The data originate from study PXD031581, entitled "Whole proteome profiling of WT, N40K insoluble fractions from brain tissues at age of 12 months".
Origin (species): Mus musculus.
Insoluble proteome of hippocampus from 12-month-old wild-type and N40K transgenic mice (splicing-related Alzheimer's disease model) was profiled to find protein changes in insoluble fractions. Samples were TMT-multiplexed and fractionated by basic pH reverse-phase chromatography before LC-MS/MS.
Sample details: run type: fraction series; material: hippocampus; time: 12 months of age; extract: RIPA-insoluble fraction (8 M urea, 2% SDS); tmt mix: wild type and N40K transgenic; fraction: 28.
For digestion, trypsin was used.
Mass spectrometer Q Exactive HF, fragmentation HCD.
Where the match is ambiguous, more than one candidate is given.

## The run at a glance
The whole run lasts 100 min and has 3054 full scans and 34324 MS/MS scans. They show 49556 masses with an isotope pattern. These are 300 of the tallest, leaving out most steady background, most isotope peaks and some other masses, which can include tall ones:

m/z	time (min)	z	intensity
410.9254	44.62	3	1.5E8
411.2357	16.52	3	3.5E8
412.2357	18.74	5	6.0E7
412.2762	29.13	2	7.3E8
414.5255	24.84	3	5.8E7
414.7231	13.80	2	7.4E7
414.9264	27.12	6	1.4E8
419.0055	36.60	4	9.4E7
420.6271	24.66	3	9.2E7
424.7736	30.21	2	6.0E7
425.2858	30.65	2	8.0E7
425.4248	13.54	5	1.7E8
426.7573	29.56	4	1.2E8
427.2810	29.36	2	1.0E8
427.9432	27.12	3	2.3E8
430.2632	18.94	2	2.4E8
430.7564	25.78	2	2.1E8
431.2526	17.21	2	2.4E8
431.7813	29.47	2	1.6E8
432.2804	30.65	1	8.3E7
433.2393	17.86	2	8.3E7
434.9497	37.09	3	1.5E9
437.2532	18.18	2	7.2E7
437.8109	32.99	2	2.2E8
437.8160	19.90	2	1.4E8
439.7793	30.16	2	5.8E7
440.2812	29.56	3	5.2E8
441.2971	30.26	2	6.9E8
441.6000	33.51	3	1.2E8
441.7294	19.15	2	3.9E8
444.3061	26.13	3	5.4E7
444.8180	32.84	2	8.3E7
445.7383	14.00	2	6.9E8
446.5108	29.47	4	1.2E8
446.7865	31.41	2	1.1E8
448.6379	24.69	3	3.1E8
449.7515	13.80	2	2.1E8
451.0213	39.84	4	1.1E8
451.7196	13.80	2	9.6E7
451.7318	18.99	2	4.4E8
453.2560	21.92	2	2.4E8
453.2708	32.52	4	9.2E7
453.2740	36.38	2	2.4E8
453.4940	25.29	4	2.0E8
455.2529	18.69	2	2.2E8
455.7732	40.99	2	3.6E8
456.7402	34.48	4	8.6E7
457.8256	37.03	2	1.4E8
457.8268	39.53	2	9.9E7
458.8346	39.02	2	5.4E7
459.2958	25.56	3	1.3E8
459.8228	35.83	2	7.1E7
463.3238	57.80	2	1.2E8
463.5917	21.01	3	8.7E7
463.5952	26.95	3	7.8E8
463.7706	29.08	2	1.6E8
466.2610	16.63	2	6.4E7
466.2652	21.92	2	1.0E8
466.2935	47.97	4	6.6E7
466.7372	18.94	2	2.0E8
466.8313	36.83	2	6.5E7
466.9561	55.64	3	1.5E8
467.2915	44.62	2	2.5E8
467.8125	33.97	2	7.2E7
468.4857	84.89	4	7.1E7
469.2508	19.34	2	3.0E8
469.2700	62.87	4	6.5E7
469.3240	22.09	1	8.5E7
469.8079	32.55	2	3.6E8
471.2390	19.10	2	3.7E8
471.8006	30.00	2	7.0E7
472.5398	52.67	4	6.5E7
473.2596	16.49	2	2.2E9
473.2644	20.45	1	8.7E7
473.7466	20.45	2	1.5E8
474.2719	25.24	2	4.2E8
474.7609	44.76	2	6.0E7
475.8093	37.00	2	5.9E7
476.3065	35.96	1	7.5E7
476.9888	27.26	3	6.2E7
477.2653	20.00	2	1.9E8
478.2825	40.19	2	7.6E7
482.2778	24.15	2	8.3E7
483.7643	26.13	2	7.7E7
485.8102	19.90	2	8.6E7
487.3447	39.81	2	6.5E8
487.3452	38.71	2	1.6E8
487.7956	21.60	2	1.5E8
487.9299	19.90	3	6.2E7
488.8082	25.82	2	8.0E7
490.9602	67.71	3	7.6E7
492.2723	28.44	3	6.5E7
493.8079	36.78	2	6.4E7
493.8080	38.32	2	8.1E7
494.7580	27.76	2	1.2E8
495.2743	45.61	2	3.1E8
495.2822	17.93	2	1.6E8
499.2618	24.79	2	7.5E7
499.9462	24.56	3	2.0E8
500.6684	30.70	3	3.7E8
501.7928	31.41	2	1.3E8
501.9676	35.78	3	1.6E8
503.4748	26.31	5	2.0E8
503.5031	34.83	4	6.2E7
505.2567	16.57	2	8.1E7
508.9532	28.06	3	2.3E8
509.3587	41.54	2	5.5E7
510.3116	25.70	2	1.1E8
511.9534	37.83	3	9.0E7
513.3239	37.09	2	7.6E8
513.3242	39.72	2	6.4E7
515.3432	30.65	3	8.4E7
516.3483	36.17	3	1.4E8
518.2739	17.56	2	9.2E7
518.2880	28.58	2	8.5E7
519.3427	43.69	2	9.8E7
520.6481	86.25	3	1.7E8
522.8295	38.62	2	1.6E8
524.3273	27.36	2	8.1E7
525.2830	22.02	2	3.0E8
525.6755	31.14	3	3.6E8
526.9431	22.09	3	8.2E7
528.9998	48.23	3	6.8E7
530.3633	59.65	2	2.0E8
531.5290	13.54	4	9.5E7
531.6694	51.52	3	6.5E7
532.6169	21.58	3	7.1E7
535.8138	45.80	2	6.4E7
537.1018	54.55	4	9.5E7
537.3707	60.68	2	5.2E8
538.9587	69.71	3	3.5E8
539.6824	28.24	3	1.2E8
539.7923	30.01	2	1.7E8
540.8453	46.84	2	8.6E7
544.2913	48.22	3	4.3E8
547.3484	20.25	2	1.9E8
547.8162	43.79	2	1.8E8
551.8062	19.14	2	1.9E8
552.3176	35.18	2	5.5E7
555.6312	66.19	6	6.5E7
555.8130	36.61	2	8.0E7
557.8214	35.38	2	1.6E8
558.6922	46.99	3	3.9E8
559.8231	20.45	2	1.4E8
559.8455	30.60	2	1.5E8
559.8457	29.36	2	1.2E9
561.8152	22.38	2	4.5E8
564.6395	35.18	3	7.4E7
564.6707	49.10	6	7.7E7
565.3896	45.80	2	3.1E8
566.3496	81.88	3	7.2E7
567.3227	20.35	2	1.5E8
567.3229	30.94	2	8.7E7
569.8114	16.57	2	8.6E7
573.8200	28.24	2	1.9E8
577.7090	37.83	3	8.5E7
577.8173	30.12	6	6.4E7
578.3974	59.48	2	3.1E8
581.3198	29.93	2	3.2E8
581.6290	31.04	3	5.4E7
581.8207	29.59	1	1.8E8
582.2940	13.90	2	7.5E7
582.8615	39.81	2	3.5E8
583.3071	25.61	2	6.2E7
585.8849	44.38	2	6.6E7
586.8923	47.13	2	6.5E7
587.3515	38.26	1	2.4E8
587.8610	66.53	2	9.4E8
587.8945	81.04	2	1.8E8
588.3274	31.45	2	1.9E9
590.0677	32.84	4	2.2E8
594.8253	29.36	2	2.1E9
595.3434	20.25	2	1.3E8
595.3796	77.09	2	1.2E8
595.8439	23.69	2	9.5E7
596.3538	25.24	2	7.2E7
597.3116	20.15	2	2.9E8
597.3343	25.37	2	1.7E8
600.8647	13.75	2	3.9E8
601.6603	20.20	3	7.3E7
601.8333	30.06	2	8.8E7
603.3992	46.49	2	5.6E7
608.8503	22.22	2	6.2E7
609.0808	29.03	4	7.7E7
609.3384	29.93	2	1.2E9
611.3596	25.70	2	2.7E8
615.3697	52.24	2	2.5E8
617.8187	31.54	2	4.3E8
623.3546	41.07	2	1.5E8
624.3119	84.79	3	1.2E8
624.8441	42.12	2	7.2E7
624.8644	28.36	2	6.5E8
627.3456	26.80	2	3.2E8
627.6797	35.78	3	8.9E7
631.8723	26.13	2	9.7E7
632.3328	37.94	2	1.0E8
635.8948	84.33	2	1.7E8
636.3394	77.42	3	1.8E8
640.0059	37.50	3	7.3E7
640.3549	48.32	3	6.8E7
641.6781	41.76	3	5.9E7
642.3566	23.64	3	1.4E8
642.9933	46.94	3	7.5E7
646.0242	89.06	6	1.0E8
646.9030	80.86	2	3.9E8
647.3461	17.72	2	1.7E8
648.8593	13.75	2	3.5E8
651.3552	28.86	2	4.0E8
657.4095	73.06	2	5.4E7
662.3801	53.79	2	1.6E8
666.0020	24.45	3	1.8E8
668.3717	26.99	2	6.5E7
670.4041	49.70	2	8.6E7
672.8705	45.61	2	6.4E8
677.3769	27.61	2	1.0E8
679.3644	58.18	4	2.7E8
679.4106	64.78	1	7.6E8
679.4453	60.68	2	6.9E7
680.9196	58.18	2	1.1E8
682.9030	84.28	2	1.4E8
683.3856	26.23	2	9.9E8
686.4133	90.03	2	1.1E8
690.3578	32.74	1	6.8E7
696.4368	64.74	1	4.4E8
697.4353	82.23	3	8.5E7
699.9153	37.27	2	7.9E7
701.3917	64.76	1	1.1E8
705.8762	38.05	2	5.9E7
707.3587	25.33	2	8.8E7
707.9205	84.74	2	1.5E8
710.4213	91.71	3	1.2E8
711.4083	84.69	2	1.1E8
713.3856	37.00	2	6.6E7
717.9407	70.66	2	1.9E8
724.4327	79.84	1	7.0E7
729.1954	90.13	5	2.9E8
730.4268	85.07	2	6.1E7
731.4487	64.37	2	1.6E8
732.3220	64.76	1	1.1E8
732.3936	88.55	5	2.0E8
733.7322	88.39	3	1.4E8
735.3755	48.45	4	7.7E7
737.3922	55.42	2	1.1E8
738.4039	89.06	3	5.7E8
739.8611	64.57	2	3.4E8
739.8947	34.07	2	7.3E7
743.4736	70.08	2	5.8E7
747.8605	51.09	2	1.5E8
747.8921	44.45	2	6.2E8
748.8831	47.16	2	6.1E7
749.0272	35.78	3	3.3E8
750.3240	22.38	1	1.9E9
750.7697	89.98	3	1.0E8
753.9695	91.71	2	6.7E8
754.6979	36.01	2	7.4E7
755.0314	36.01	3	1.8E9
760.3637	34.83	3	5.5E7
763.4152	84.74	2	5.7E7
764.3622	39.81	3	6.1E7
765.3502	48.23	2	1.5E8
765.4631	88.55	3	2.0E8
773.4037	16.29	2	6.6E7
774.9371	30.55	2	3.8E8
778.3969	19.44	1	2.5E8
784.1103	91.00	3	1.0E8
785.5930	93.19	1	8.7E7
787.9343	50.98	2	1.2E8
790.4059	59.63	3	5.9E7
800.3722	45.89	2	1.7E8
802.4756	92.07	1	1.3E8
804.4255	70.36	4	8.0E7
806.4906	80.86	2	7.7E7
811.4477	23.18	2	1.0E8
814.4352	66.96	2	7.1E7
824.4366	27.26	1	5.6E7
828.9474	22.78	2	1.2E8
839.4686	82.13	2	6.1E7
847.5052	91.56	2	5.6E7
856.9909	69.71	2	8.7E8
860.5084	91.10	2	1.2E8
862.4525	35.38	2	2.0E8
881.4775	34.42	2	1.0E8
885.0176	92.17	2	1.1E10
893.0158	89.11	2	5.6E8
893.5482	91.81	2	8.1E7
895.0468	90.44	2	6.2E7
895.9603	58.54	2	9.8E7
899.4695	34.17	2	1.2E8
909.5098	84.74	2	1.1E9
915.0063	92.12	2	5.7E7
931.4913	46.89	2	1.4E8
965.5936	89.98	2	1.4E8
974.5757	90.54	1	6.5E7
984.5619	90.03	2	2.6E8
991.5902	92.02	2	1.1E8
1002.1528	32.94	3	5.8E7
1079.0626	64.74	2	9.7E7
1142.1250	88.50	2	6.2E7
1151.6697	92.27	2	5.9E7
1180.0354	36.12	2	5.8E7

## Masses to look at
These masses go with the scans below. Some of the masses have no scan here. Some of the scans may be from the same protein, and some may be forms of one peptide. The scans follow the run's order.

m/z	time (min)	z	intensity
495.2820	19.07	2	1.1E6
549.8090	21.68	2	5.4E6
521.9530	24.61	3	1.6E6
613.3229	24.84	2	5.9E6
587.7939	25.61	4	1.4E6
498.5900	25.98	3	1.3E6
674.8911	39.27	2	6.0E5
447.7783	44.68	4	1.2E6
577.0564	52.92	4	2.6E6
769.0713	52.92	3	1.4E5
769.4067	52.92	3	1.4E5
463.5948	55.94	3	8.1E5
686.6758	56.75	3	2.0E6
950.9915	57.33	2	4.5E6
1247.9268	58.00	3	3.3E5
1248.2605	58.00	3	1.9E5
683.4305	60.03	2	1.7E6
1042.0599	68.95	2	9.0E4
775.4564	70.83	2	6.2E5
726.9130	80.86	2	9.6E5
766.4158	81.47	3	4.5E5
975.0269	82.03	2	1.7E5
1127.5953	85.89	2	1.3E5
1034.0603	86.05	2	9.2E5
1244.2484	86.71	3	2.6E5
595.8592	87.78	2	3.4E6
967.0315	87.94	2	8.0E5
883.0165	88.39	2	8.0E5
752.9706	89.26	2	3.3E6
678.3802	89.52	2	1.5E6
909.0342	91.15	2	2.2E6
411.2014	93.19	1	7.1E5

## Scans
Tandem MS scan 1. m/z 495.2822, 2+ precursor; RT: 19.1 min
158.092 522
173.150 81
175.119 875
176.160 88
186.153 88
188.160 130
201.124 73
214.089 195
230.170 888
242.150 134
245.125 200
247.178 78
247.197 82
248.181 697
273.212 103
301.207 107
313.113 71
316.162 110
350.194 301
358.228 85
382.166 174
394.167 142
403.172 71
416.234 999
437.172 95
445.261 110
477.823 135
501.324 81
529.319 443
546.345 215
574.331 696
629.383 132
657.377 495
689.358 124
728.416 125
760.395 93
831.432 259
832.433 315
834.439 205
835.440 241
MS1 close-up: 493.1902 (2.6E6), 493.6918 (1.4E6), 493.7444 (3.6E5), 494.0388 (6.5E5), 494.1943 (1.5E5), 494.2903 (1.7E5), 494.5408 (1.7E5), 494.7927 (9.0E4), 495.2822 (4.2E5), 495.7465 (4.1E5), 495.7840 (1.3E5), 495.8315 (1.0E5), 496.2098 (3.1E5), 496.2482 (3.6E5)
Marked peaks:
b2: 416.234
whole tag: 230.170
y1: 175.119
y5: 574.331
y1-NH3: 158.092
b4: 657.377
b3: 529.319
y2-NH3: 245.125
internal LQ: 242.150
a4: 629.383
b5: 728.416
y6: 689.358
y3-NH3: 316.162
b1: 301.207
a1: 273.212
a3: 501.324
Peptide: [+229.1629]-ADLQASR
Conf.: high, 99%
Protein: Macoilin (Maco1, Q7TQE6)

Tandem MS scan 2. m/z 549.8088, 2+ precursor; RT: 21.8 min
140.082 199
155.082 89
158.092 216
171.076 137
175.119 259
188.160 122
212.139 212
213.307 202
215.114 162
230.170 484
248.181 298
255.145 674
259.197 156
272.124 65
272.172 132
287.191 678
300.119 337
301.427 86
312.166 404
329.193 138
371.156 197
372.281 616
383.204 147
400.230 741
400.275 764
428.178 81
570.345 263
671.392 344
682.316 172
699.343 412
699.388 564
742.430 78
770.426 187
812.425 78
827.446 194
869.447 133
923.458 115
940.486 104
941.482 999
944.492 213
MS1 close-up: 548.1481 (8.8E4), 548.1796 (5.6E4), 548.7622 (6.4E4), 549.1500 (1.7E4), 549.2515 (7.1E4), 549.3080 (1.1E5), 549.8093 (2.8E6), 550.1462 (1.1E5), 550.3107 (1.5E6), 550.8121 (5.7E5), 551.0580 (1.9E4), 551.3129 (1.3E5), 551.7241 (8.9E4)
Marked peaks:
b2: 400.275
b1: 287.191
y2-NH3: 255.145
a2: 372.281
whole tag: 230.170
y7: 699.343
y3-NH3: 312.166
y1: 175.119
y1-NH3: 158.092
internal PGES: 371.156
b7: 827.446
b6: 770.426
y7-NH3: 682.316
a1: 259.197
y3: 329.193
y2: 272.172
internal PG: 155.082
internal PGESG: 428.178
a6: 742.430
y8: 812.425
Peptide: [+229.1629]-GLPGESGPR
Conf.: high, 99%
Protein: Collagen alpha-2(XI) chain (Col11a2, Q64739)

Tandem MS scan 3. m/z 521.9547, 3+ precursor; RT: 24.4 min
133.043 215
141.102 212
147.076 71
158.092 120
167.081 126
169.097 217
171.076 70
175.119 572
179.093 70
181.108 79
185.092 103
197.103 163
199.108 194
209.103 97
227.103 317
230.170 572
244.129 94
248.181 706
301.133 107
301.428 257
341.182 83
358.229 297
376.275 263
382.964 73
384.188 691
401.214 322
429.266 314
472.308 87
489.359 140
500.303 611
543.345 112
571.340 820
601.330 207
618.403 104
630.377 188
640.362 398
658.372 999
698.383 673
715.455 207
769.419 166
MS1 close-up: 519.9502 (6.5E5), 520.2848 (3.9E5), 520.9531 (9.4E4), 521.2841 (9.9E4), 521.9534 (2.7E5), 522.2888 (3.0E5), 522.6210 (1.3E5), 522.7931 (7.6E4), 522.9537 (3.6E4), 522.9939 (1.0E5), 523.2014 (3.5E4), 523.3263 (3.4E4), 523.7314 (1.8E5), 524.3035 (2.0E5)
Marked peaks:
b5: 658.372
b4: 571.340
y3-NH3: 384.188
y6: 698.383
b3: 500.303
y1: 175.119
whole tag: 230.170
b5-H2O: 640.362
y3: 401.214
internal PE: 227.103
b2: 429.266
b1: 358.229
internal AP: 169.097
internal AP-CO: 141.102
y5: 601.330
internal PE-CO: 199.108
a5: 630.377
y7: 769.419
internal PS-H2O: 167.081
y1-NH3: 158.092
a4: 543.345
internal PS: 185.092
internal HA: 209.103
a3: 472.308
y6-NH3++: 341.182
internal HA-CO: 181.108
Peptide: [+229.1629]-QAAASHAPSLPER
Conf.: high, 99%
Protein: 480-kDa ankyrinG (Ank3, W6PPR4)

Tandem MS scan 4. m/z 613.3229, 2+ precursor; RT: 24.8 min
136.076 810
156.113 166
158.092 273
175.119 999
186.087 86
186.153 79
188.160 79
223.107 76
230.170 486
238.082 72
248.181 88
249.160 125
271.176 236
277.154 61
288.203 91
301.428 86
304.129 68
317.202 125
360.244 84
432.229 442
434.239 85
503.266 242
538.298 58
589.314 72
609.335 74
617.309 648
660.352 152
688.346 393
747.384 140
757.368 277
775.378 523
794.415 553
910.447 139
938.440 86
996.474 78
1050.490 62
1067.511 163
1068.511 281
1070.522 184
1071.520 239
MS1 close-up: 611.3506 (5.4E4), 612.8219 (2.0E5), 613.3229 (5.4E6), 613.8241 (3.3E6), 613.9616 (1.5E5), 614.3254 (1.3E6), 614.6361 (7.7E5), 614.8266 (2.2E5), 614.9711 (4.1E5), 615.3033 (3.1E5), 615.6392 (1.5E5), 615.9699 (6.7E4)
Marked peaks:
y1: 175.119
immonium Y: 136.076
b4: 617.309
y7: 794.415
b6: 775.378
whole tag: 230.170
b2: 432.229
b5: 688.346
b6-H2O: 757.368
y1-NH3: 158.092
b3: 503.266
y2-NH3: 271.176
a5: 660.352
a6: 747.384
a7: 910.447
internal YL-CO: 249.160
b1: 317.202
y2: 288.203
b7: 938.440
internal AN: 186.087
y3-NH3: 434.239
y5: 609.335
a4: 589.314
internal YL: 277.154
y4: 538.298
Peptide: [+229.1629]-SDANASYLR
Conf.: high, 99%
Protein: 480-kDa ankyrinG (Ank3, W6PPR4)

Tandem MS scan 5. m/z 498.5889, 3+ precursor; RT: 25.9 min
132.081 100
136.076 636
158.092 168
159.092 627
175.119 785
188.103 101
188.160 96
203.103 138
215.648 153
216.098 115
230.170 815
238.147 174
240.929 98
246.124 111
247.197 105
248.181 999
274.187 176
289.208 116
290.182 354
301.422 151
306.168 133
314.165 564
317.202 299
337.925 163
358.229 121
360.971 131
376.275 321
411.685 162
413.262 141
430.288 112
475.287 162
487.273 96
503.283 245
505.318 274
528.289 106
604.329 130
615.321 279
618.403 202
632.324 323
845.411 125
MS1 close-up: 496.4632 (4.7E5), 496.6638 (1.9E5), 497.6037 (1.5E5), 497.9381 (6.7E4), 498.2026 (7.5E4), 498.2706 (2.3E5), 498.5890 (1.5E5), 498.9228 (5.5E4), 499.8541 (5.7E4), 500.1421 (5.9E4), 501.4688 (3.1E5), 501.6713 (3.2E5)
Marked peaks:
whole tag: 230.170
y1: 175.119
immonium W: 159.092
b3: 632.324
b1: 317.202
y5-NH3: 615.321
b2: 503.283
y2: 274.187
y1-NH3: 158.092
a2: 475.287
y3++: 215.648
y3-NH3: 413.262
a3: 604.329
y7-NH3: 845.411
a1: 289.208
y3: 430.288
y4-NH3: 528.289
Peptide: [+229.1629]-SWETESDRVR
Conf.: high, 99%
Protein: Ubiquitin carboxyl-terminal hydrolase 24 (Usp24, B1AY13)

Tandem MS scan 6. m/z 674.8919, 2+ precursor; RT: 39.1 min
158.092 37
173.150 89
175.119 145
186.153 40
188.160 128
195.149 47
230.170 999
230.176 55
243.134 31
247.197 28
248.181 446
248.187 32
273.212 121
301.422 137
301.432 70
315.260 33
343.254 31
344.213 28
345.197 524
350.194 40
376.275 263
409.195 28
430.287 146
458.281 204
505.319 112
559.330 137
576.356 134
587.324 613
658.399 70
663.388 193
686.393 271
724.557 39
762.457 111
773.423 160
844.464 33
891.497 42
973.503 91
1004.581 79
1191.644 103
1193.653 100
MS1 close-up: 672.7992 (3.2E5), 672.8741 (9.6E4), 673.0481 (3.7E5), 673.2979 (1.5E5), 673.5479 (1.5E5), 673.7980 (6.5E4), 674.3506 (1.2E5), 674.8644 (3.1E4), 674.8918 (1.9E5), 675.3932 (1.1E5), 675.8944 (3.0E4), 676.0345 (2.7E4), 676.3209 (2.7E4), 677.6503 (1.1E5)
Marked peaks:
whole tag: 230.170
b3: 587.324
b1: 345.197
b4: 686.393
y1: 376.275
b2: 458.281
y4: 663.388
b5: 773.423
a2: 430.287
a3: 559.330
y3: 576.356
y2: 505.319
y5: 762.457
b7: 973.503
y7: 1004.581
a4: 658.399
y6: 891.497
b6: 844.464
internal LE: 243.134
Peptide: [+229.1629]-DLEVSAEK[+229.1629]
Conf.: high, 99%
Protein: BAG family molecular chaperone regulator 1 (Bag1, Q60739)

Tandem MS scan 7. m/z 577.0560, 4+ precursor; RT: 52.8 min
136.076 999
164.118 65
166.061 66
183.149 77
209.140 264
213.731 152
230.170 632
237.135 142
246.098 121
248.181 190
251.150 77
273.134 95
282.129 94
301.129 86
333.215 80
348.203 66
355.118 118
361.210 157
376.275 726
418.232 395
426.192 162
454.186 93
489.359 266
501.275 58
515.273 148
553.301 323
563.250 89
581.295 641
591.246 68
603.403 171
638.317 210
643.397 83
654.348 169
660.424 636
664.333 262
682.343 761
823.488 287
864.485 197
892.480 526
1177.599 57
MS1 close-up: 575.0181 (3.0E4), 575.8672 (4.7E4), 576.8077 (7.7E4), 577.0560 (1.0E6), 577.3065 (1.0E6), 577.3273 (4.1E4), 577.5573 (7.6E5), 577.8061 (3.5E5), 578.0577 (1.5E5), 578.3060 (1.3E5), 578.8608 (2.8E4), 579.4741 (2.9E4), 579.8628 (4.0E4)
Marked peaks:
immonium Y: 136.076
b4: 682.343
y1: 376.275
b3: 581.295
y4: 660.424
whole tag: 230.170
b6: 892.480
b2: 418.232
a3: 553.301
y5: 823.488
y2: 489.359
internal HV-CO: 209.140
b4-H2O: 664.333
a6: 864.485
y3: 603.403
a4: 654.348
b1: 361.210
b7++: 515.273
internal HV: 237.135
internal GC[+57.0215]H: 355.118
internal HY-CO: 273.134
internal HVGC[+57.0215]: 454.186
internal HY: 301.129
y4-NH3: 643.397
a1: 333.215
internal LH: 251.150
internal PLH: 348.203
y8: 1177.599
Peptide: [+229.1629]-MGYTPLHVGC[+57.0215]HYGNIK[+229.1629]
Conf.: high, 99%
Protein: 480-kDa ankyrinG (Ank3, W6PPR4)

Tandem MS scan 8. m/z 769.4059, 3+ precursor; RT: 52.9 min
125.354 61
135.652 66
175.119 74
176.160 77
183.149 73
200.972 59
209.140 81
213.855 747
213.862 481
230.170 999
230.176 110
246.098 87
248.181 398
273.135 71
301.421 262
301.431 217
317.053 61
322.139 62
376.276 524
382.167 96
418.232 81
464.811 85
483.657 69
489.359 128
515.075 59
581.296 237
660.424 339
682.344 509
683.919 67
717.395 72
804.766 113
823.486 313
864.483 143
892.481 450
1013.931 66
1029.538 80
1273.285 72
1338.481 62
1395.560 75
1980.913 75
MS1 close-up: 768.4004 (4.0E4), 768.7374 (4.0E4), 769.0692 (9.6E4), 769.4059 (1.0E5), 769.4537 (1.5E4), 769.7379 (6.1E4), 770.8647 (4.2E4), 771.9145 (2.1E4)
Marked peaks:
whole tag: 230.170
y1: 376.276
b4: 682.344
b6: 892.481
y4: 660.424
y5: 823.486
b3: 581.296
a6: 864.483
y2: 489.359
b2: 418.232
b7: 1029.538
internal GYT: 322.139
Peptide: [+229.1629]-MGYTPLHVGC[+57.0215]HYGNIK[+229.1629] picked at isotope +1
Conf.: high, 99%
Protein: 480-kDa ankyrinG (Ank3, W6PPR4)

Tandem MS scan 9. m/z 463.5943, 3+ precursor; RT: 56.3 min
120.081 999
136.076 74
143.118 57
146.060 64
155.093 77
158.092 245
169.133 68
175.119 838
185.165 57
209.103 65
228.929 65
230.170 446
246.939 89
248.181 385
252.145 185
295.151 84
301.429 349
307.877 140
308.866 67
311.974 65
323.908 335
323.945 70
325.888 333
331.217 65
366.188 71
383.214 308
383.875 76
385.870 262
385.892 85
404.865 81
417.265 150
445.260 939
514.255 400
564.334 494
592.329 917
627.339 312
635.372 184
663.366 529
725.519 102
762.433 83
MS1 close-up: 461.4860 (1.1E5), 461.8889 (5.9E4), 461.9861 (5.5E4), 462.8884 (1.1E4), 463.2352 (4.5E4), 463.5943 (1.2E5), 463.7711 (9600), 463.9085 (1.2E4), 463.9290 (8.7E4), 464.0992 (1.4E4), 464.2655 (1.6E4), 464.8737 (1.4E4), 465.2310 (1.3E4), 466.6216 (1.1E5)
Marked peaks:
immonium F: 120.081
b2: 445.260
b3: 592.329
y1: 175.119
b4: 663.366
a3: 564.334
whole tag: 230.170
y4: 514.255
y5: 627.339
y3: 383.214
y1-NH3: 158.092
a4: 635.372
a2: 417.265
y2-NH3: 295.151
b5: 762.433
y3-NH3: 366.188
b1: 331.217
internal AH: 209.103
Peptide: [+229.1629]-TNFAVLMAHR
Conf.: high, 99%
Protein: Adhesion G protein-coupled receptor L1 (Adgrl1, Q80TR1)

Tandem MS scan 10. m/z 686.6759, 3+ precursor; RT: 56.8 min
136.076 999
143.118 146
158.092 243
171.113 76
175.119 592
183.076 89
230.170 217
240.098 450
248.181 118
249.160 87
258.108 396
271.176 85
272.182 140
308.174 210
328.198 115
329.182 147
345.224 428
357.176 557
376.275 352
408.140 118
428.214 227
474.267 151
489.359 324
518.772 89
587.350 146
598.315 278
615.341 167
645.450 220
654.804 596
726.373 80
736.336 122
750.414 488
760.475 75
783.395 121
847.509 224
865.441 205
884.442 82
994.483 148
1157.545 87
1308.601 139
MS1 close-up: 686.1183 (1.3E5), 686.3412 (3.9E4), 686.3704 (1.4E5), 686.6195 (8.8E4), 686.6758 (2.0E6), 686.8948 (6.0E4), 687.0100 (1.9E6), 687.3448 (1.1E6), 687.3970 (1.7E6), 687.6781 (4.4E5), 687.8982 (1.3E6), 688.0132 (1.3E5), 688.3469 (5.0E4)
Marked peaks:
immonium Y: 136.076
b9++: 654.804
y1: 175.119
y6: 750.414
y3: 345.224
b3-NH3: 598.315
y1-NH3: 158.092
whole tag: 230.170
b3++: 308.174
y7: 865.441
b3: 615.341
y4: 474.267
y8: 994.483
internal GL-CO: 143.118
y5: 587.350
b9: 1308.601
b10++: 736.336
b5-NH3: 783.395
internal YED: 408.140
y3-NH3: 328.198
y9: 1157.545
y2-NH3: 271.176
b6-NH3: 884.442
b4-NH3: 726.373
internal GL: 171.113
Peptide: [+229.1629]-NRDQGTYEDYLEGLR
Conf.: high, 99%
Protein: Myosin light chain 6B (Myl6b, Q8CI43)

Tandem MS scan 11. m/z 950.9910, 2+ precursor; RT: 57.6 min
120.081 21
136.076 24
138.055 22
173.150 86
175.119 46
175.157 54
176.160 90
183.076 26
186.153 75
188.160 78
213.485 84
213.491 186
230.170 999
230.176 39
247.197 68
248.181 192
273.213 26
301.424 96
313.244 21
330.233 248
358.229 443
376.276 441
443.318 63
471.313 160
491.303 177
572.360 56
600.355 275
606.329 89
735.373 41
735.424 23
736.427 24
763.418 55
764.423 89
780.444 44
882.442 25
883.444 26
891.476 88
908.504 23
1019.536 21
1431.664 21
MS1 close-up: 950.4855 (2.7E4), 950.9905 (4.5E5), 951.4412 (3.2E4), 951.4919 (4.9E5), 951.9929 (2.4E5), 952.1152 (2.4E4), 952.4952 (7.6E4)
Marked peaks:
whole tag: 230.170
b1: 358.229
y1: 376.276
b3: 600.355
a1: 330.233
y2: 491.303
b2: 471.313
y3: 606.329
b5: 891.476
a2: 443.318
a3: 572.360
b4: 763.418
y4: 735.373
y5 isotope: 883.444
y5: 882.442
immonium Y: 136.076
a4: 735.424
immonium F: 120.081
b6: 1019.536
Peptide: [+229.1629]-QLEYQQFEDDK[+229.1629]
Conf.: high, 99%
Protein: Band 4.1-like protein 3 (Epb41l3, Q9WV92)

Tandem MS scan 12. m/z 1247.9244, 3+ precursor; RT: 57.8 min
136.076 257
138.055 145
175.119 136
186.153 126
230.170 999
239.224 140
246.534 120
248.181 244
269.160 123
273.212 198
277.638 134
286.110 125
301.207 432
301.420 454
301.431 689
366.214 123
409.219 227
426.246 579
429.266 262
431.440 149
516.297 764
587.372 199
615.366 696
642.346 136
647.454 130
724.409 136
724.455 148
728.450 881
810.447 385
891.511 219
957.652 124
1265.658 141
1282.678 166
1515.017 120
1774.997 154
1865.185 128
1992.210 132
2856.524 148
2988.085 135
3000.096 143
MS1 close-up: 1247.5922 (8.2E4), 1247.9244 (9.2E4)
Marked peaks:
whole tag: 230.170
b5: 728.450
b3: 516.297
b4: 615.366
y4: 426.246
b1: 301.207
y8: 810.447
b2: 429.266
immonium Y: 136.076
y4-NH3: 409.219
b6: 891.511
a4: 587.372
a1: 273.212
y13: 1282.678
y13-NH3: 1265.658
y1: 175.119
Peptide: [+229.1629]-AQSVLYQSDLDESESC[+57.0215]TAEDGATSRPLSSPPGR picked at isotope +2
Conf.: fairly high, 85%
Protein: Adhesion G protein-coupled receptor L1 (Adgrl1, Q80TR1)

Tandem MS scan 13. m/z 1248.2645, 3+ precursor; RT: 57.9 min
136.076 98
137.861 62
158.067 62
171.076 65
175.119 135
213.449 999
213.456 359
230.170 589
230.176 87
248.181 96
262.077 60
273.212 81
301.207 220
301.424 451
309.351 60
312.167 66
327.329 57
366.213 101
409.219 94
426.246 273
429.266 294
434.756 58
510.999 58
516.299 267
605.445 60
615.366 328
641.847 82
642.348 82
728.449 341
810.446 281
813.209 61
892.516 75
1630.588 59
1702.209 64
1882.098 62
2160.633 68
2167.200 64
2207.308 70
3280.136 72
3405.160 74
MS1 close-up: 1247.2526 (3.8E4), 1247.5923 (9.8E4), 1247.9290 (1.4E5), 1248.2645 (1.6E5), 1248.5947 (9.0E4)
Marked peaks:
whole tag: 230.170
b5: 728.449
b4: 615.366
b2: 429.266
y8: 810.446
y4: 426.246
b3: 516.299
b1: 301.207
y1: 175.119
immonium Y: 136.076
y4-NH3: 409.219
y13++ isotope: 642.348
y13++: 641.847
a1: 273.212
y3-NH3: 312.167
Peptide: [+229.1629]-AQSVLYQSDLDESESC[+57.0215]TAEDGATSRPLSSPPGR picked at isotope +3
Conf.: fairly high, 90%
Protein: Adhesion G protein-coupled receptor L1 (Adgrl1, Q80TR1)

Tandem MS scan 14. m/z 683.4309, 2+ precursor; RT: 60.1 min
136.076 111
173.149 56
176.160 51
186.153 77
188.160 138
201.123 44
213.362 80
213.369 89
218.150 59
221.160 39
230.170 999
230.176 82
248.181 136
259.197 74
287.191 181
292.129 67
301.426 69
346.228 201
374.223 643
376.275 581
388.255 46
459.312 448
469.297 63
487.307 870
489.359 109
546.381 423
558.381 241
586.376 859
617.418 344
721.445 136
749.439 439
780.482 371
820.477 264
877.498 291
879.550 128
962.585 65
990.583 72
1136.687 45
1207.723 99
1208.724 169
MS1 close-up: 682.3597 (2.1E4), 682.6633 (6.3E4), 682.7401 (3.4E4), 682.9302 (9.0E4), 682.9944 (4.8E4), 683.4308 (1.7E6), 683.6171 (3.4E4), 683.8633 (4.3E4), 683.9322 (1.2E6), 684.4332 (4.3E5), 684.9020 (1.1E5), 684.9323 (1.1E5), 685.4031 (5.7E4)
Marked peaks:
whole tag: 230.170
b3: 487.307
b4: 586.376
b2: 374.223
y1: 376.275
a3: 459.312
b5: 749.439
y3: 546.381
y5: 780.482
y4: 617.418
b7: 877.498
b6: 820.477
a4: 558.381
a2: 346.228
b1: 287.191
a5: 721.445
y6: 879.550
immonium Y: 136.076
y2: 489.359
a1: 259.197
b8: 990.583
internal YAG: 292.129
a8: 962.585
b3-H2O: 469.297
internal SL: 201.123
Peptide: [+229.1629]-GSLVYAGIK[+229.1629]
Conf.: high, 99%
Protein: GATOR2 complex protein MIOS (Mios, Q8VE19)

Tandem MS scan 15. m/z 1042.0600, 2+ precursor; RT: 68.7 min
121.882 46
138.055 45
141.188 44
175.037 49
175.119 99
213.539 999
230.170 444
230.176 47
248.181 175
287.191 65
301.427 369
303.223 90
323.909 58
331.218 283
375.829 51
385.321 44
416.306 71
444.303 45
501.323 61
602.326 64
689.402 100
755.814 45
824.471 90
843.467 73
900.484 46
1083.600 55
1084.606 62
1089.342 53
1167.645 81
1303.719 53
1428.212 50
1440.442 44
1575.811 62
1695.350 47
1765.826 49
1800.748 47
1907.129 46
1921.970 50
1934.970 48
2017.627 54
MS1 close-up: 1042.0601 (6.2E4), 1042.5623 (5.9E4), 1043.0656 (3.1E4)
Marked peaks:
whole tag: 230.170
b1: 331.218
b5: 689.402
y1: 175.119
a1: 303.223
y13-CH4SO: 1167.645
y9: 843.467
a2: 416.306
y6: 602.326
y12: 1084.606
y17-CH4SO: 1575.811
b3: 501.323
b2: 444.303
Peptide: [+229.1629]-TIGSTYM[+15.9949]AAVGLAPTAGTR
Conf.: fairly high, 90%
Protein: Adenylate cyclase type 1 (Adcy1, O88444)

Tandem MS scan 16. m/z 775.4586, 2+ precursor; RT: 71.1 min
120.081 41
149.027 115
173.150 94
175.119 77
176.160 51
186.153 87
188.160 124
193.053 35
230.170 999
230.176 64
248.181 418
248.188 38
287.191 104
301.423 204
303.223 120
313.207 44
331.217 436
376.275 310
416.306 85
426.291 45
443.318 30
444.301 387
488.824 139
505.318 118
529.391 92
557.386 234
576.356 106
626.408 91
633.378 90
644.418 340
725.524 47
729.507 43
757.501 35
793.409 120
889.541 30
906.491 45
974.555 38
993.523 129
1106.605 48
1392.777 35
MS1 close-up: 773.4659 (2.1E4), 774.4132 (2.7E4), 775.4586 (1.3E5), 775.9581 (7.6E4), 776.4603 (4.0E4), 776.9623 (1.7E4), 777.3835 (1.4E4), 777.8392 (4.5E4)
Marked peaks:
whole tag: 230.170
b1: 331.217
b2: 444.301
b4: 644.418
y1: 376.275
b3: 557.386
y7: 993.523
y5: 793.409
a1: 303.223
y2: 505.318
y3: 576.356
a3: 529.391
b4-H2O: 626.408
y4: 633.378
a2: 416.306
y8: 1106.605
b2-H2O: 426.291
y6: 906.491
a5: 729.507
b7: 974.555
b5: 757.501
Peptide: [+229.1629]-TLLSLC[+57.0215]GAEK[+229.1629]
Conf.: high, 99%
Protein: Ubiquitin carboxyl-terminal hydrolase 24 (Usp24, B1AY13)

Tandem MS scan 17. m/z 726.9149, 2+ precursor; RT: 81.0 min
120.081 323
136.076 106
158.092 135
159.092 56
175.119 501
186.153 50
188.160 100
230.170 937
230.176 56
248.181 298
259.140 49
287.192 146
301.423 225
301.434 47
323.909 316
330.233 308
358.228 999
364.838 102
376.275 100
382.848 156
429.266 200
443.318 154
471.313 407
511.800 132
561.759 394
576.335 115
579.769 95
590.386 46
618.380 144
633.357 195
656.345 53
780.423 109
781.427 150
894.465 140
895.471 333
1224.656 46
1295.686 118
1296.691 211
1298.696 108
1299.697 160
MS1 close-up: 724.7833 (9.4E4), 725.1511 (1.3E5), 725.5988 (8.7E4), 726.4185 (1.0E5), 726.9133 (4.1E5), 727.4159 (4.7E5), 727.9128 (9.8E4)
Marked peaks:
b2: 358.228
whole tag: 230.170
y1: 175.119
immonium F: 120.081
a2: 330.233
b3: 429.266
b5: 633.357
b1: 287.192
b7: 894.465
y1-NH3: 158.092
b4: 576.335
b6: 780.423
y2-NH3: 259.140
Peptide: [+229.1629]-GAAFGFNVIATR
Conf.: high, 99%
Protein: Proteasome adapter and scaffold protein ECM29 (Ecpas, Q6PDI5)

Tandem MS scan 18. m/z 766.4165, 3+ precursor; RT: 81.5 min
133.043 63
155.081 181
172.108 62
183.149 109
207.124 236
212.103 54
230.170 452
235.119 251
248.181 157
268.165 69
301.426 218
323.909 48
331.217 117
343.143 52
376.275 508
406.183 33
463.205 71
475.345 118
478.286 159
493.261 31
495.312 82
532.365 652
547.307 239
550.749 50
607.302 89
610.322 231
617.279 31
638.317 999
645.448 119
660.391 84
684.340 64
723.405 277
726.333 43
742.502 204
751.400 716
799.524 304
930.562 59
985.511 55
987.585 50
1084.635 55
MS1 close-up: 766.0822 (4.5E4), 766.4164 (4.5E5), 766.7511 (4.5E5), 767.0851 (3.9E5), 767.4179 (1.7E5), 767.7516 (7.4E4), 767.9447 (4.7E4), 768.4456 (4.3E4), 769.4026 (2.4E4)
Marked peaks:
b3: 638.317
b4: 751.400
y3: 532.365
y1: 376.275
whole tag: 230.170
y6: 799.524
a4: 723.405
internal PH: 235.119
internal PH-CO: 207.124
a3: 610.322
y5: 742.502
internal GP: 155.081
b2: 478.286
y4: 645.448
y2: 475.345
b1: 331.217
b10++: 607.302
internal PHGGGG: 463.205
internal GPI: 268.165
b12++: 684.340
immonium C(cam): 133.043
y7: 930.562
y9: 1084.635
b6: 985.511
internal GGP: 212.103
internal GPGM: 343.143
y8: 987.585
internal PHGGG: 406.183
b6++: 493.261
Peptide: [+229.1629]-TFC[+57.0215]IPHGGGGPGMGPIGVK[+229.1629]
Conf.: high, 99%
Protein: Glycine dehydrogenase (decarboxylating), mitochondrial (Gldc, Q91W43)

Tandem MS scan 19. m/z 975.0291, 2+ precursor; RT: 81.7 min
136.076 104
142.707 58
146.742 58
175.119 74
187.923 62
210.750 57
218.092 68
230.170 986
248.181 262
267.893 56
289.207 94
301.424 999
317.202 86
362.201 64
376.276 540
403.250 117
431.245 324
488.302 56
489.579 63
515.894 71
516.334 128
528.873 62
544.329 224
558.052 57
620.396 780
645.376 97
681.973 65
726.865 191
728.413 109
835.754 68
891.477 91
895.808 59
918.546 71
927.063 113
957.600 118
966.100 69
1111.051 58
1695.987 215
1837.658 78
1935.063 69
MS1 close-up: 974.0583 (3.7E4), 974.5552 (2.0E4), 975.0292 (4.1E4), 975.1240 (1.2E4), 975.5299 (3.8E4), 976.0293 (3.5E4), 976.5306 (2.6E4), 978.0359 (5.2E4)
Marked peaks:
whole tag: 230.170
y3: 620.396
y1: 376.276
b2: 431.245
b3: 544.329
a3: 516.334
a2: 403.250
b5-CH4SO: 728.413
immonium Y: 136.076
b4: 645.376
a1: 289.207
b6-CH4SO: 891.477
b1: 317.202
Peptide: [+229.1629]-SNITM[+15.9949]YSSSLPFK[+229.1629]
Conf.: high, 99%
Protein: 480-kDa ankyrinG (Ank3, W6PPR4)

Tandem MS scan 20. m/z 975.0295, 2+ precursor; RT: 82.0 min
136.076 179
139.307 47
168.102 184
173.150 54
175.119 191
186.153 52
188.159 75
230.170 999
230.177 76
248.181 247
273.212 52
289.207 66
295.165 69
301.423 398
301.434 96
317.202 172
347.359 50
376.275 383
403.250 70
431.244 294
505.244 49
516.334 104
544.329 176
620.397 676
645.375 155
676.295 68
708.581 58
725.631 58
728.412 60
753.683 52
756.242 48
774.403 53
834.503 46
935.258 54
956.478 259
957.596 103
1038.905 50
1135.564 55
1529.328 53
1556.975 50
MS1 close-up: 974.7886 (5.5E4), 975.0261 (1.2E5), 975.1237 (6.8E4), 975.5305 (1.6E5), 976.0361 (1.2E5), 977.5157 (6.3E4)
Same precursor as scan 19 and at about the same time. Shared peaks include scan 19's b1, b2, b3, b4, y1 and y3.
Marked peaks:
whole tag: 230.170
y3: 620.397
y1: 376.275
b2: 431.244
immonium Y: 136.076
b3: 544.329
b1: 317.202
b4: 645.375
a3: 516.334
a2: 403.250
a1: 289.207
b5-CH4SO: 728.412
b5-H2O: 774.403
Peptide: [+229.1629]-SNITM[+15.9949]YSSSLPFK[+229.1629]
Conf.: high, 99%
Protein: 480-kDa ankyrinG (Ank3, W6PPR4)

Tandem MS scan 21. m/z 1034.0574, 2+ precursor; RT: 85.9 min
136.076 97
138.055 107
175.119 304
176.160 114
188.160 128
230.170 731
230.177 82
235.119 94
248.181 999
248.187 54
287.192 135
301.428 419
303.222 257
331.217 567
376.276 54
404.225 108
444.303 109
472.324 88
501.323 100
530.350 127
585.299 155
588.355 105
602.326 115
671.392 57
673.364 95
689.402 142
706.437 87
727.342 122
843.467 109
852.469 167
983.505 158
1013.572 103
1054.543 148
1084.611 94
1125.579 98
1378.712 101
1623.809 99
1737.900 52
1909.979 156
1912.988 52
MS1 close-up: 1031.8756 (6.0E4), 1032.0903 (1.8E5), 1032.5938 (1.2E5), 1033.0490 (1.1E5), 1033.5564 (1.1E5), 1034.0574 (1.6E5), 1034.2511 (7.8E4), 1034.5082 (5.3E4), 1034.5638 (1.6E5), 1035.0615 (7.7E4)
Compared with scan 15, this peptide measures about 16.01 Da lighter. Recurring here: that scan's b1, b2, b3, b5, y1, y6, y9 and y12.
Marked peaks:
whole tag: 230.170
b1: 331.217
y1: 175.119
a1: 303.222
b6: 852.469
b7: 983.505
y6-NH3: 585.299
b8: 1054.543
b5: 689.402
y6: 602.326
b2: 444.303
y9: 843.467
y4: 404.225
b4: 588.355
y11: 1013.572
y14: 1378.712
b3: 501.323
y17: 1623.809
b9: 1125.579
immonium Y: 136.076
y7: 673.364
y12: 1084.611
b5-H2O: 671.392
Peptide: [+229.1629]-TIGSTYMAAVGLAPTAGTR
Conf.: high, 99%
Protein: Adenylate cyclase type 1 (Adcy1, O88444)

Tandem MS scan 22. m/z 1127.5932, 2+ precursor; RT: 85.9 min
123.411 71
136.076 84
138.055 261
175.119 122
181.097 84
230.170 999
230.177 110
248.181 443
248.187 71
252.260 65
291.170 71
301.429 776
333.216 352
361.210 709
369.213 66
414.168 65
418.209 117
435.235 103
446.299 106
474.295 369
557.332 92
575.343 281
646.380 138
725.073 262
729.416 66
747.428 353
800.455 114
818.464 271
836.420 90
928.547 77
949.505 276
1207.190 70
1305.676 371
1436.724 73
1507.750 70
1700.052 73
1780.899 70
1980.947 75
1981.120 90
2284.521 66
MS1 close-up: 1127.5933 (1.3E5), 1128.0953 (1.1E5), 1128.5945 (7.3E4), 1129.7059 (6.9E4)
Marked peaks:
whole tag: 230.170
b1: 361.210
y12: 1305.676
b2: 474.295
b5: 747.428
a1: 333.216
b3: 575.343
b7: 949.505
b6: 818.464
b4: 646.380
y1: 175.119
y3-NH3: 418.209
b6-H2O: 800.455
a2: 446.299
y3: 435.235
b3-H2O: 557.332
y7: 836.420
immonium Y: 136.076
y13: 1436.724
y14: 1507.750
y17: 1780.899
internal PTVA: 369.213
b5-H2O: 729.416
Peptide: [+229.1629]-MLTATAMPTVATSVQSPYR
Conf.: high, 99%
Protein: Ubiquitin carboxyl-terminal hydrolase 24 (Usp24, B1AY13)

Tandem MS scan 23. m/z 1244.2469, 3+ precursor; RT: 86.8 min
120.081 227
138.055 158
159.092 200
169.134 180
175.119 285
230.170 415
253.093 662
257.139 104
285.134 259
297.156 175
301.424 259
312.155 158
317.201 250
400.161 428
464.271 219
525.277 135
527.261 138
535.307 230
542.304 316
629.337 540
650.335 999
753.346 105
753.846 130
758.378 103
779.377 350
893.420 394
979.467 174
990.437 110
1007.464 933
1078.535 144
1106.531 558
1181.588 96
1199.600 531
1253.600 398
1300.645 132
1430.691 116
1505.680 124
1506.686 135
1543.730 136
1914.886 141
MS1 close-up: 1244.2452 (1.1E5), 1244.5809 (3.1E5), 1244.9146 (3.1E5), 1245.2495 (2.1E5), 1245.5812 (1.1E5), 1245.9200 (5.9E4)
Marked peaks:
b4: 650.335
b7: 1007.464
internal HD: 253.093
b8: 1106.531
y6: 629.337
y12: 1199.600
internal FHD: 400.161
whole tag: 230.170
b9: 1253.600
b6: 893.420
b5: 779.377
y5: 542.304
y1: 175.119
internal FH: 285.134
b1: 317.201
b3: 535.307
immonium F: 120.081
b2: 464.271
immonium W: 159.092
internal PAQ: 297.156
a7: 979.467
internal DPV: 312.155
a8: 1078.535
y18: 1914.886
y15: 1543.730
y5-NH3: 525.277
b11 isotope: 1506.686
y13: 1300.645
b11++ isotope: 753.846
b11: 1505.680
b7-NH3: 990.437
b11++: 753.346
internal FH-CO: 257.139
y7: 758.378
y12-H2O: 1181.588
Peptide: [+229.1629]-SFADENNVFHDPVDGWQNETPSGSLESPAQAR
Conf.: high, 99%
Protein: 480-kDa ankyrinG (Ank3, W6PPR4)

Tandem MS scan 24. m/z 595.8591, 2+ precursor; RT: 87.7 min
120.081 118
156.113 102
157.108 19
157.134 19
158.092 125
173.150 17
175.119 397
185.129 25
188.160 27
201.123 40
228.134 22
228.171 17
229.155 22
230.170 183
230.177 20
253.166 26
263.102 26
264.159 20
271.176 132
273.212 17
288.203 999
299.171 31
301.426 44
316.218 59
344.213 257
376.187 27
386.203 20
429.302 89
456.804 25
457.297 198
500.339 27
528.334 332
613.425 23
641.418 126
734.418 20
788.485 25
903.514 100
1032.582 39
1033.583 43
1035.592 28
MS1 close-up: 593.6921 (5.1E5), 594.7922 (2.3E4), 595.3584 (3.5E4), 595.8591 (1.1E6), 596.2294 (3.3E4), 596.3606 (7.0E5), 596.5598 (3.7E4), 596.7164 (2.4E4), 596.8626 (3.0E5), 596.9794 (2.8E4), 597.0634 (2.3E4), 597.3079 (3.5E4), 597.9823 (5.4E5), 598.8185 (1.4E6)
Marked peaks:
y2: 288.203
y1: 175.119
b3: 528.334
b1: 344.213
b2: 457.297
whole tag: 230.170
y2-NH3: 271.176
b4: 641.418
y1-NH3: 158.092
immonium F: 120.081
b6: 903.514
a2: 429.302
a1: 316.218
a3: 500.339
internal IFD: 376.187
internal FD: 263.102
internal LA: 185.129
b5: 788.485
a4: 613.425
y6: 734.418
y3-NH3: 386.203
internal LA-CO: 157.134
y1-H2O: 157.108
Peptide: [+229.1629]-NLAIFDLR
Conf.: high, 99%
Protein: GATOR2 complex protein MIOS (Mios, Q8VE19)

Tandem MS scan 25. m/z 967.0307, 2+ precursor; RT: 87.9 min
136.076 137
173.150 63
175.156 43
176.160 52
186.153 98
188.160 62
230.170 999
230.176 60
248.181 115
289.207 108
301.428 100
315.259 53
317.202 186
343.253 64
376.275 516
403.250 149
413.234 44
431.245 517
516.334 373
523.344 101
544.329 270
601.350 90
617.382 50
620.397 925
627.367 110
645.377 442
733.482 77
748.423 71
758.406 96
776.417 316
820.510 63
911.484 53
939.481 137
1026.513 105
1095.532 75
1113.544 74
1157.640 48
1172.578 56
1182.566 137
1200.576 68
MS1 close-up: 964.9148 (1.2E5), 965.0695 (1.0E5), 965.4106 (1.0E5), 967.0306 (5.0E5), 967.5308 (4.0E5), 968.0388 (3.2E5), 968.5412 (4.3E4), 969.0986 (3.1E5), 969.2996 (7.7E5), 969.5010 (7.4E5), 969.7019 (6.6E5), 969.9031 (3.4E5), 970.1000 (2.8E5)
Against scan 19, the neutral mass is about 16.00 Da lighter. Shared peaks include scan 19's b1, b2, b3, b4, y1 and y3.
Marked peaks:
whole tag: 230.170
y3: 620.397
b2: 431.245
y1: 376.275
b4: 645.377
a3: 516.334
b5: 776.417
b3: 544.329
b1: 317.202
a2: 403.250
b6: 939.481
b9-H2O: 1182.566
immonium Y: 136.076
b4-H2O: 627.367
a1: 289.207
b7: 1026.513
y2: 523.344
b5-H2O: 758.406
y4: 733.482
b8-H2O: 1095.532
b8: 1113.544
a5: 748.423
b9: 1200.576
y5: 820.510
a9: 1172.578
a6: 911.484
a4: 617.382
y8: 1157.640
b2-H2O: 413.234
Peptide: [+229.1629]-SNITMYSSSLPFK[+229.1629]
Conf.: high, 99%
Protein: 480-kDa ankyrinG (Ank3, W6PPR4)

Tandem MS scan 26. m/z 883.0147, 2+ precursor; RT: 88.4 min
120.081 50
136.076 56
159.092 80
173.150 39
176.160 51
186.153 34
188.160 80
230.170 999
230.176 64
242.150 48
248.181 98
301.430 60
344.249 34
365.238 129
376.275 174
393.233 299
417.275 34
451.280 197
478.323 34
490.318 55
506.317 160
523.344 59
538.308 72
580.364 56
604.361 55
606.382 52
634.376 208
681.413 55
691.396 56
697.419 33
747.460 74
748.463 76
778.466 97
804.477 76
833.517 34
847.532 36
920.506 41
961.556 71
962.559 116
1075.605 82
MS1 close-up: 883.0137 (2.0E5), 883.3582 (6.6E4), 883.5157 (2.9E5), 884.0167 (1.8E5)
Marked peaks:
whole tag: 230.170
b1: 393.233
b3: 634.376
y1: 376.275
b2: 506.317
a1: 365.238
y5: 804.477
b4: 747.460
b6: 961.556
y4: 691.396
immonium Y: 136.076
y2: 490.318
y3: 604.361
a3: 606.382
a2: 478.323
Peptide: [+229.1629]-YLQLVDLSNNK[+229.1629]
Conf.: high, 99%
Protein: Slit homolog 1 protein (Slit1, Q80TR4)

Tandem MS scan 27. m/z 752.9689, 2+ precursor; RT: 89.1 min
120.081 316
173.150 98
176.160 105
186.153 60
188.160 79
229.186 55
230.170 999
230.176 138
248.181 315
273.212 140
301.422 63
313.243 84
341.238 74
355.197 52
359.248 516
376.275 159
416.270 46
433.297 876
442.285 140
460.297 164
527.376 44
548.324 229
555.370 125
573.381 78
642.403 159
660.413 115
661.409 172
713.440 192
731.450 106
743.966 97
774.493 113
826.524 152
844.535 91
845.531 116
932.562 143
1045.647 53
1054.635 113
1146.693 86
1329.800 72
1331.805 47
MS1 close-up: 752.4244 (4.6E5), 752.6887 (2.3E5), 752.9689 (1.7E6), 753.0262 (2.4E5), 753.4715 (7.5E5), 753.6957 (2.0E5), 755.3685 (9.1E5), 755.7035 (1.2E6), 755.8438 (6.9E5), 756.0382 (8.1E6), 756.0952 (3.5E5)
Marked peaks:
whole tag: 230.170
y2: 433.297
y1-NH3: 359.248
y3: 548.324
y4: 661.409
y1: 376.275
b3-H2O: 826.524
b5-H2O: 1054.635
prec-H2O++: 743.966
b3: 844.535
y2-NH3: 416.270
Peptide: [+229.1629]-K[+229.1629]EQIDGK[+229.1629]
Conf.: low, 40%
Other contenders: [+229.1629]-EQK[+229.1629]EVGK[+229.1629] [very low, 20%]
The fragments do not clearly separate these candidates.
Protein: Lethal(3)malignant brain tumor-like protein 4 (L3mbtl4, B1B1A0), if the peptide is right

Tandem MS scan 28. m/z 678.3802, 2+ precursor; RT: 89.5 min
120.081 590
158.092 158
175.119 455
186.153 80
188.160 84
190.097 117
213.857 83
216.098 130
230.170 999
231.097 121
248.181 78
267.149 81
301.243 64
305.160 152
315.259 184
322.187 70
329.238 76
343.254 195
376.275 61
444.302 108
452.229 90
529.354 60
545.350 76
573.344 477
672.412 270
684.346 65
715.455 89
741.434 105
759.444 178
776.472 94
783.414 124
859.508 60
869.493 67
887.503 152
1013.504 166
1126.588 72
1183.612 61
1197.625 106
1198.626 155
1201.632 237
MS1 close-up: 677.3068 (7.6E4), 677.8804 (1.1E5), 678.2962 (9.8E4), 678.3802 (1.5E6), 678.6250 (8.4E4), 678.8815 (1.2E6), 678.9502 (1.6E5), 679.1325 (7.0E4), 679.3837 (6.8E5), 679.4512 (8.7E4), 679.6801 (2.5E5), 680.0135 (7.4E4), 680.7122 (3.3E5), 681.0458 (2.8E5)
Marked peaks:
whole tag: 230.170
immonium F: 120.081
b3: 573.344
y1: 175.119
b4: 672.412
b1: 343.254
a1: 315.259
b5: 759.444
y8: 1013.504
y1-NH3: 158.092
b6: 887.503
y2-NH3: 305.160
internal SQ: 216.098
y6: 783.414
internal TE: 231.097
b2: 444.302
b5-H2O: 741.434
y3-NH3: 452.229
a3: 545.350
y2: 322.187
b6-H2O: 869.493
y5: 684.346
a6: 859.508
Peptide: [+229.1629]-LTEVSQFFR
Conf.: high, 99%
Protein: 480-kDa ankyrinG (Ank3, W6PPR4)

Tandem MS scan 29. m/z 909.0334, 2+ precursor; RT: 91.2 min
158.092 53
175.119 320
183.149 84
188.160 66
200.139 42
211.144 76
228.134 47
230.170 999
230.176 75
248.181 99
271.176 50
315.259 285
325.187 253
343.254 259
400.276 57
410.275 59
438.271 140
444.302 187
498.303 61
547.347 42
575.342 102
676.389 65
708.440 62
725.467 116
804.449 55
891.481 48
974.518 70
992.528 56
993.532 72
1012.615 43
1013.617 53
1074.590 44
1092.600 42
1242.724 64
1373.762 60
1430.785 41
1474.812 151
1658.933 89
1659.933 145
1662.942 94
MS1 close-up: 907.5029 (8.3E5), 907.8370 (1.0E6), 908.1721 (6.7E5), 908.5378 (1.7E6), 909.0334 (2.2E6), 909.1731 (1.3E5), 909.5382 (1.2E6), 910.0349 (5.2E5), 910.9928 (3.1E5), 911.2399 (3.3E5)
Marked peaks:
whole tag: 230.170
y1: 175.119
a1: 315.259
b1: 343.254
internal PLN: 325.187
b2: 444.302
internal PLNL: 438.271
y6: 725.467
b3: 575.342
internal PL-CO: 183.149
internal PL: 211.144
b7 isotope: 993.532
b7-H2O: 974.518
b4: 676.389
y6-NH3: 708.440
y4-NH3: 498.303
b7: 992.528
b5: 804.449
y1-NH3: 158.092
y9 isotope: 1013.617
y2-NH3: 271.176
b6: 891.481
internal LN: 228.134
y9: 1012.615
internal LN-CO: 200.139
a3: 547.347
Peptide: [+229.1629]-ITMTQSTVPLNLIR picked at isotope +1
Conf.: high, 99%
Protein: Teneurin-2 (Tenm2, Q9WTS5)

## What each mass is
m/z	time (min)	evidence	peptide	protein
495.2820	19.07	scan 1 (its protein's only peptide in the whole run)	[+229.1629]-ADLQASR	Maco1 (rests on one peptide)
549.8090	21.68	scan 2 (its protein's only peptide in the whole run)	[+229.1629]-GLPGESGPR	Col11a2 (rests on one peptide)
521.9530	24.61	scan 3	[+229.1629]-QAAASHAPSLPER	Ank3
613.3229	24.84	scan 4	[+229.1629]-SDANASYLR	Ank3
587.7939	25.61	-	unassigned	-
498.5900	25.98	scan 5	[+229.1629]-SWETESDRVR	Usp24
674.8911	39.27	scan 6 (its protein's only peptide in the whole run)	[+229.1629]-DLEVSAEK[+229.1629]	Bag1 (rests on one peptide)
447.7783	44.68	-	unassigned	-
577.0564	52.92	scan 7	[+229.1629]-MGYTPLHVGC[+57.0215]HYGNIK[+229.1629]	Ank3
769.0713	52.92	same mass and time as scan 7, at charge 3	[+229.1629]-MGYTPLHVGC[+57.0215]HYGNIK[+229.1629]	Ank3
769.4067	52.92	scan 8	[+229.1629]-MGYTPLHVGC[+57.0215]HYGNIK[+229.1629] picked at isotope +1	Ank3
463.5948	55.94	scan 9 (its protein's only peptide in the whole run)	[+229.1629]-TNFAVLMAHR	Adgrl1 (rests on one peptide)
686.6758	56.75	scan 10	[+229.1629]-NRDQGTYEDYLEGLR	Myl6b
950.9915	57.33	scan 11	[+229.1629]-QLEYQQFEDDK[+229.1629]	Epb41l3
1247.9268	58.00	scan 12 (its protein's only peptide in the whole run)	[+229.1629]-AQSVLYQSDLDESESC[+57.0215]TAEDGATSRPLSSPPGR picked at isotope +2	Adgrl1 (rests on one peptide)
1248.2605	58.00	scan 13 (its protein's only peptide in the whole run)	[+229.1629]-AQSVLYQSDLDESESC[+57.0215]TAEDGATSRPLSSPPGR picked at isotope +3	Adgrl1 (rests on one peptide)
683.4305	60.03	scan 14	[+229.1629]-GSLVYAGIK[+229.1629]	Mios
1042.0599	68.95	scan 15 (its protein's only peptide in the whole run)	[+229.1629]-TIGSTYM[+15.9949]AAVGLAPTAGTR	Adcy1 (rests on one peptide)
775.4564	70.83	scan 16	[+229.1629]-TLLSLC[+57.0215]GAEK[+229.1629]	Usp24
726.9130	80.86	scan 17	[+229.1629]-GAAFGFNVIATR	Ecpas
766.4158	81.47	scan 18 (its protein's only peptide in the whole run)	[+229.1629]-TFC[+57.0215]IPHGGGGPGMGPIGVK[+229.1629]	Gldc (rests on one peptide)
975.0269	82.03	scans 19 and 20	[+229.1629]-SNITM[+15.9949]YSSSLPFK[+229.1629]	Ank3
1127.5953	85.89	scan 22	[+229.1629]-MLTATAMPTVATSVQSPYR	Usp24
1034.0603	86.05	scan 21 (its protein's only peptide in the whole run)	[+229.1629]-TIGSTYMAAVGLAPTAGTR	Adcy1 (rests on one peptide)
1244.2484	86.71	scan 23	[+229.1629]-SFADENNVFHDPVDGWQNETPSGSLESPAQAR	Ank3
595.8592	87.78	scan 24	[+229.1629]-NLAIFDLR	Mios
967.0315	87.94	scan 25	[+229.1629]-SNITMYSSSLPFK[+229.1629]	Ank3
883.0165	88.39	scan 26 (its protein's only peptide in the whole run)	[+229.1629]-YLQLVDLSNNK[+229.1629]	Slit1 (rests on one peptide)
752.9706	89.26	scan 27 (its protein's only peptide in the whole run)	[+229.1629]-K[+229.1629]EQIDGK[+229.1629] (only a guess)	L3mbtl4, if the peptide is right (rests on one peptide)
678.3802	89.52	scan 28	[+229.1629]-LTEVSQFFR	Ank3
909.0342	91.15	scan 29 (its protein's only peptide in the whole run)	[+229.1629]-ITMTQSTVPLNLIR picked at isotope +1	Tenm2 (rests on one peptide)
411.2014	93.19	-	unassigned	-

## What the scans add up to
- Scans 3, 4, 7, 8, 19, 20, 23, 25 and 28: 6 peptides of 480-kDa ankyrinG (Ank3, W6PPR4). These scans cover residues 39-47, 729-744, 1648-1660, 2001-2013, 2578-2586 and 4140-4171 of its 4332 residues.
- Scans 5, 16 and 22: 3 peptides of Ubiquitin carboxyl-terminal hydrolase 24 (Usp24, B1AY13). These scans cover residues 516-525, 896-914 and 1572-1581 of its 2617 residues.
- Scans 9, 12 and 13: 2 peptides of Adhesion G protein-coupled receptor L1 (Adgrl1, Q80TR1). These scans cover residues 833-842 and 1341-1373 of its 1466 residues.
- Scans 14 and 24: 2 peptides of GATOR2 complex protein MIOS (Mios, Q8VE19). These scans cover residues 207-214 and 449-457 of its 875 residues.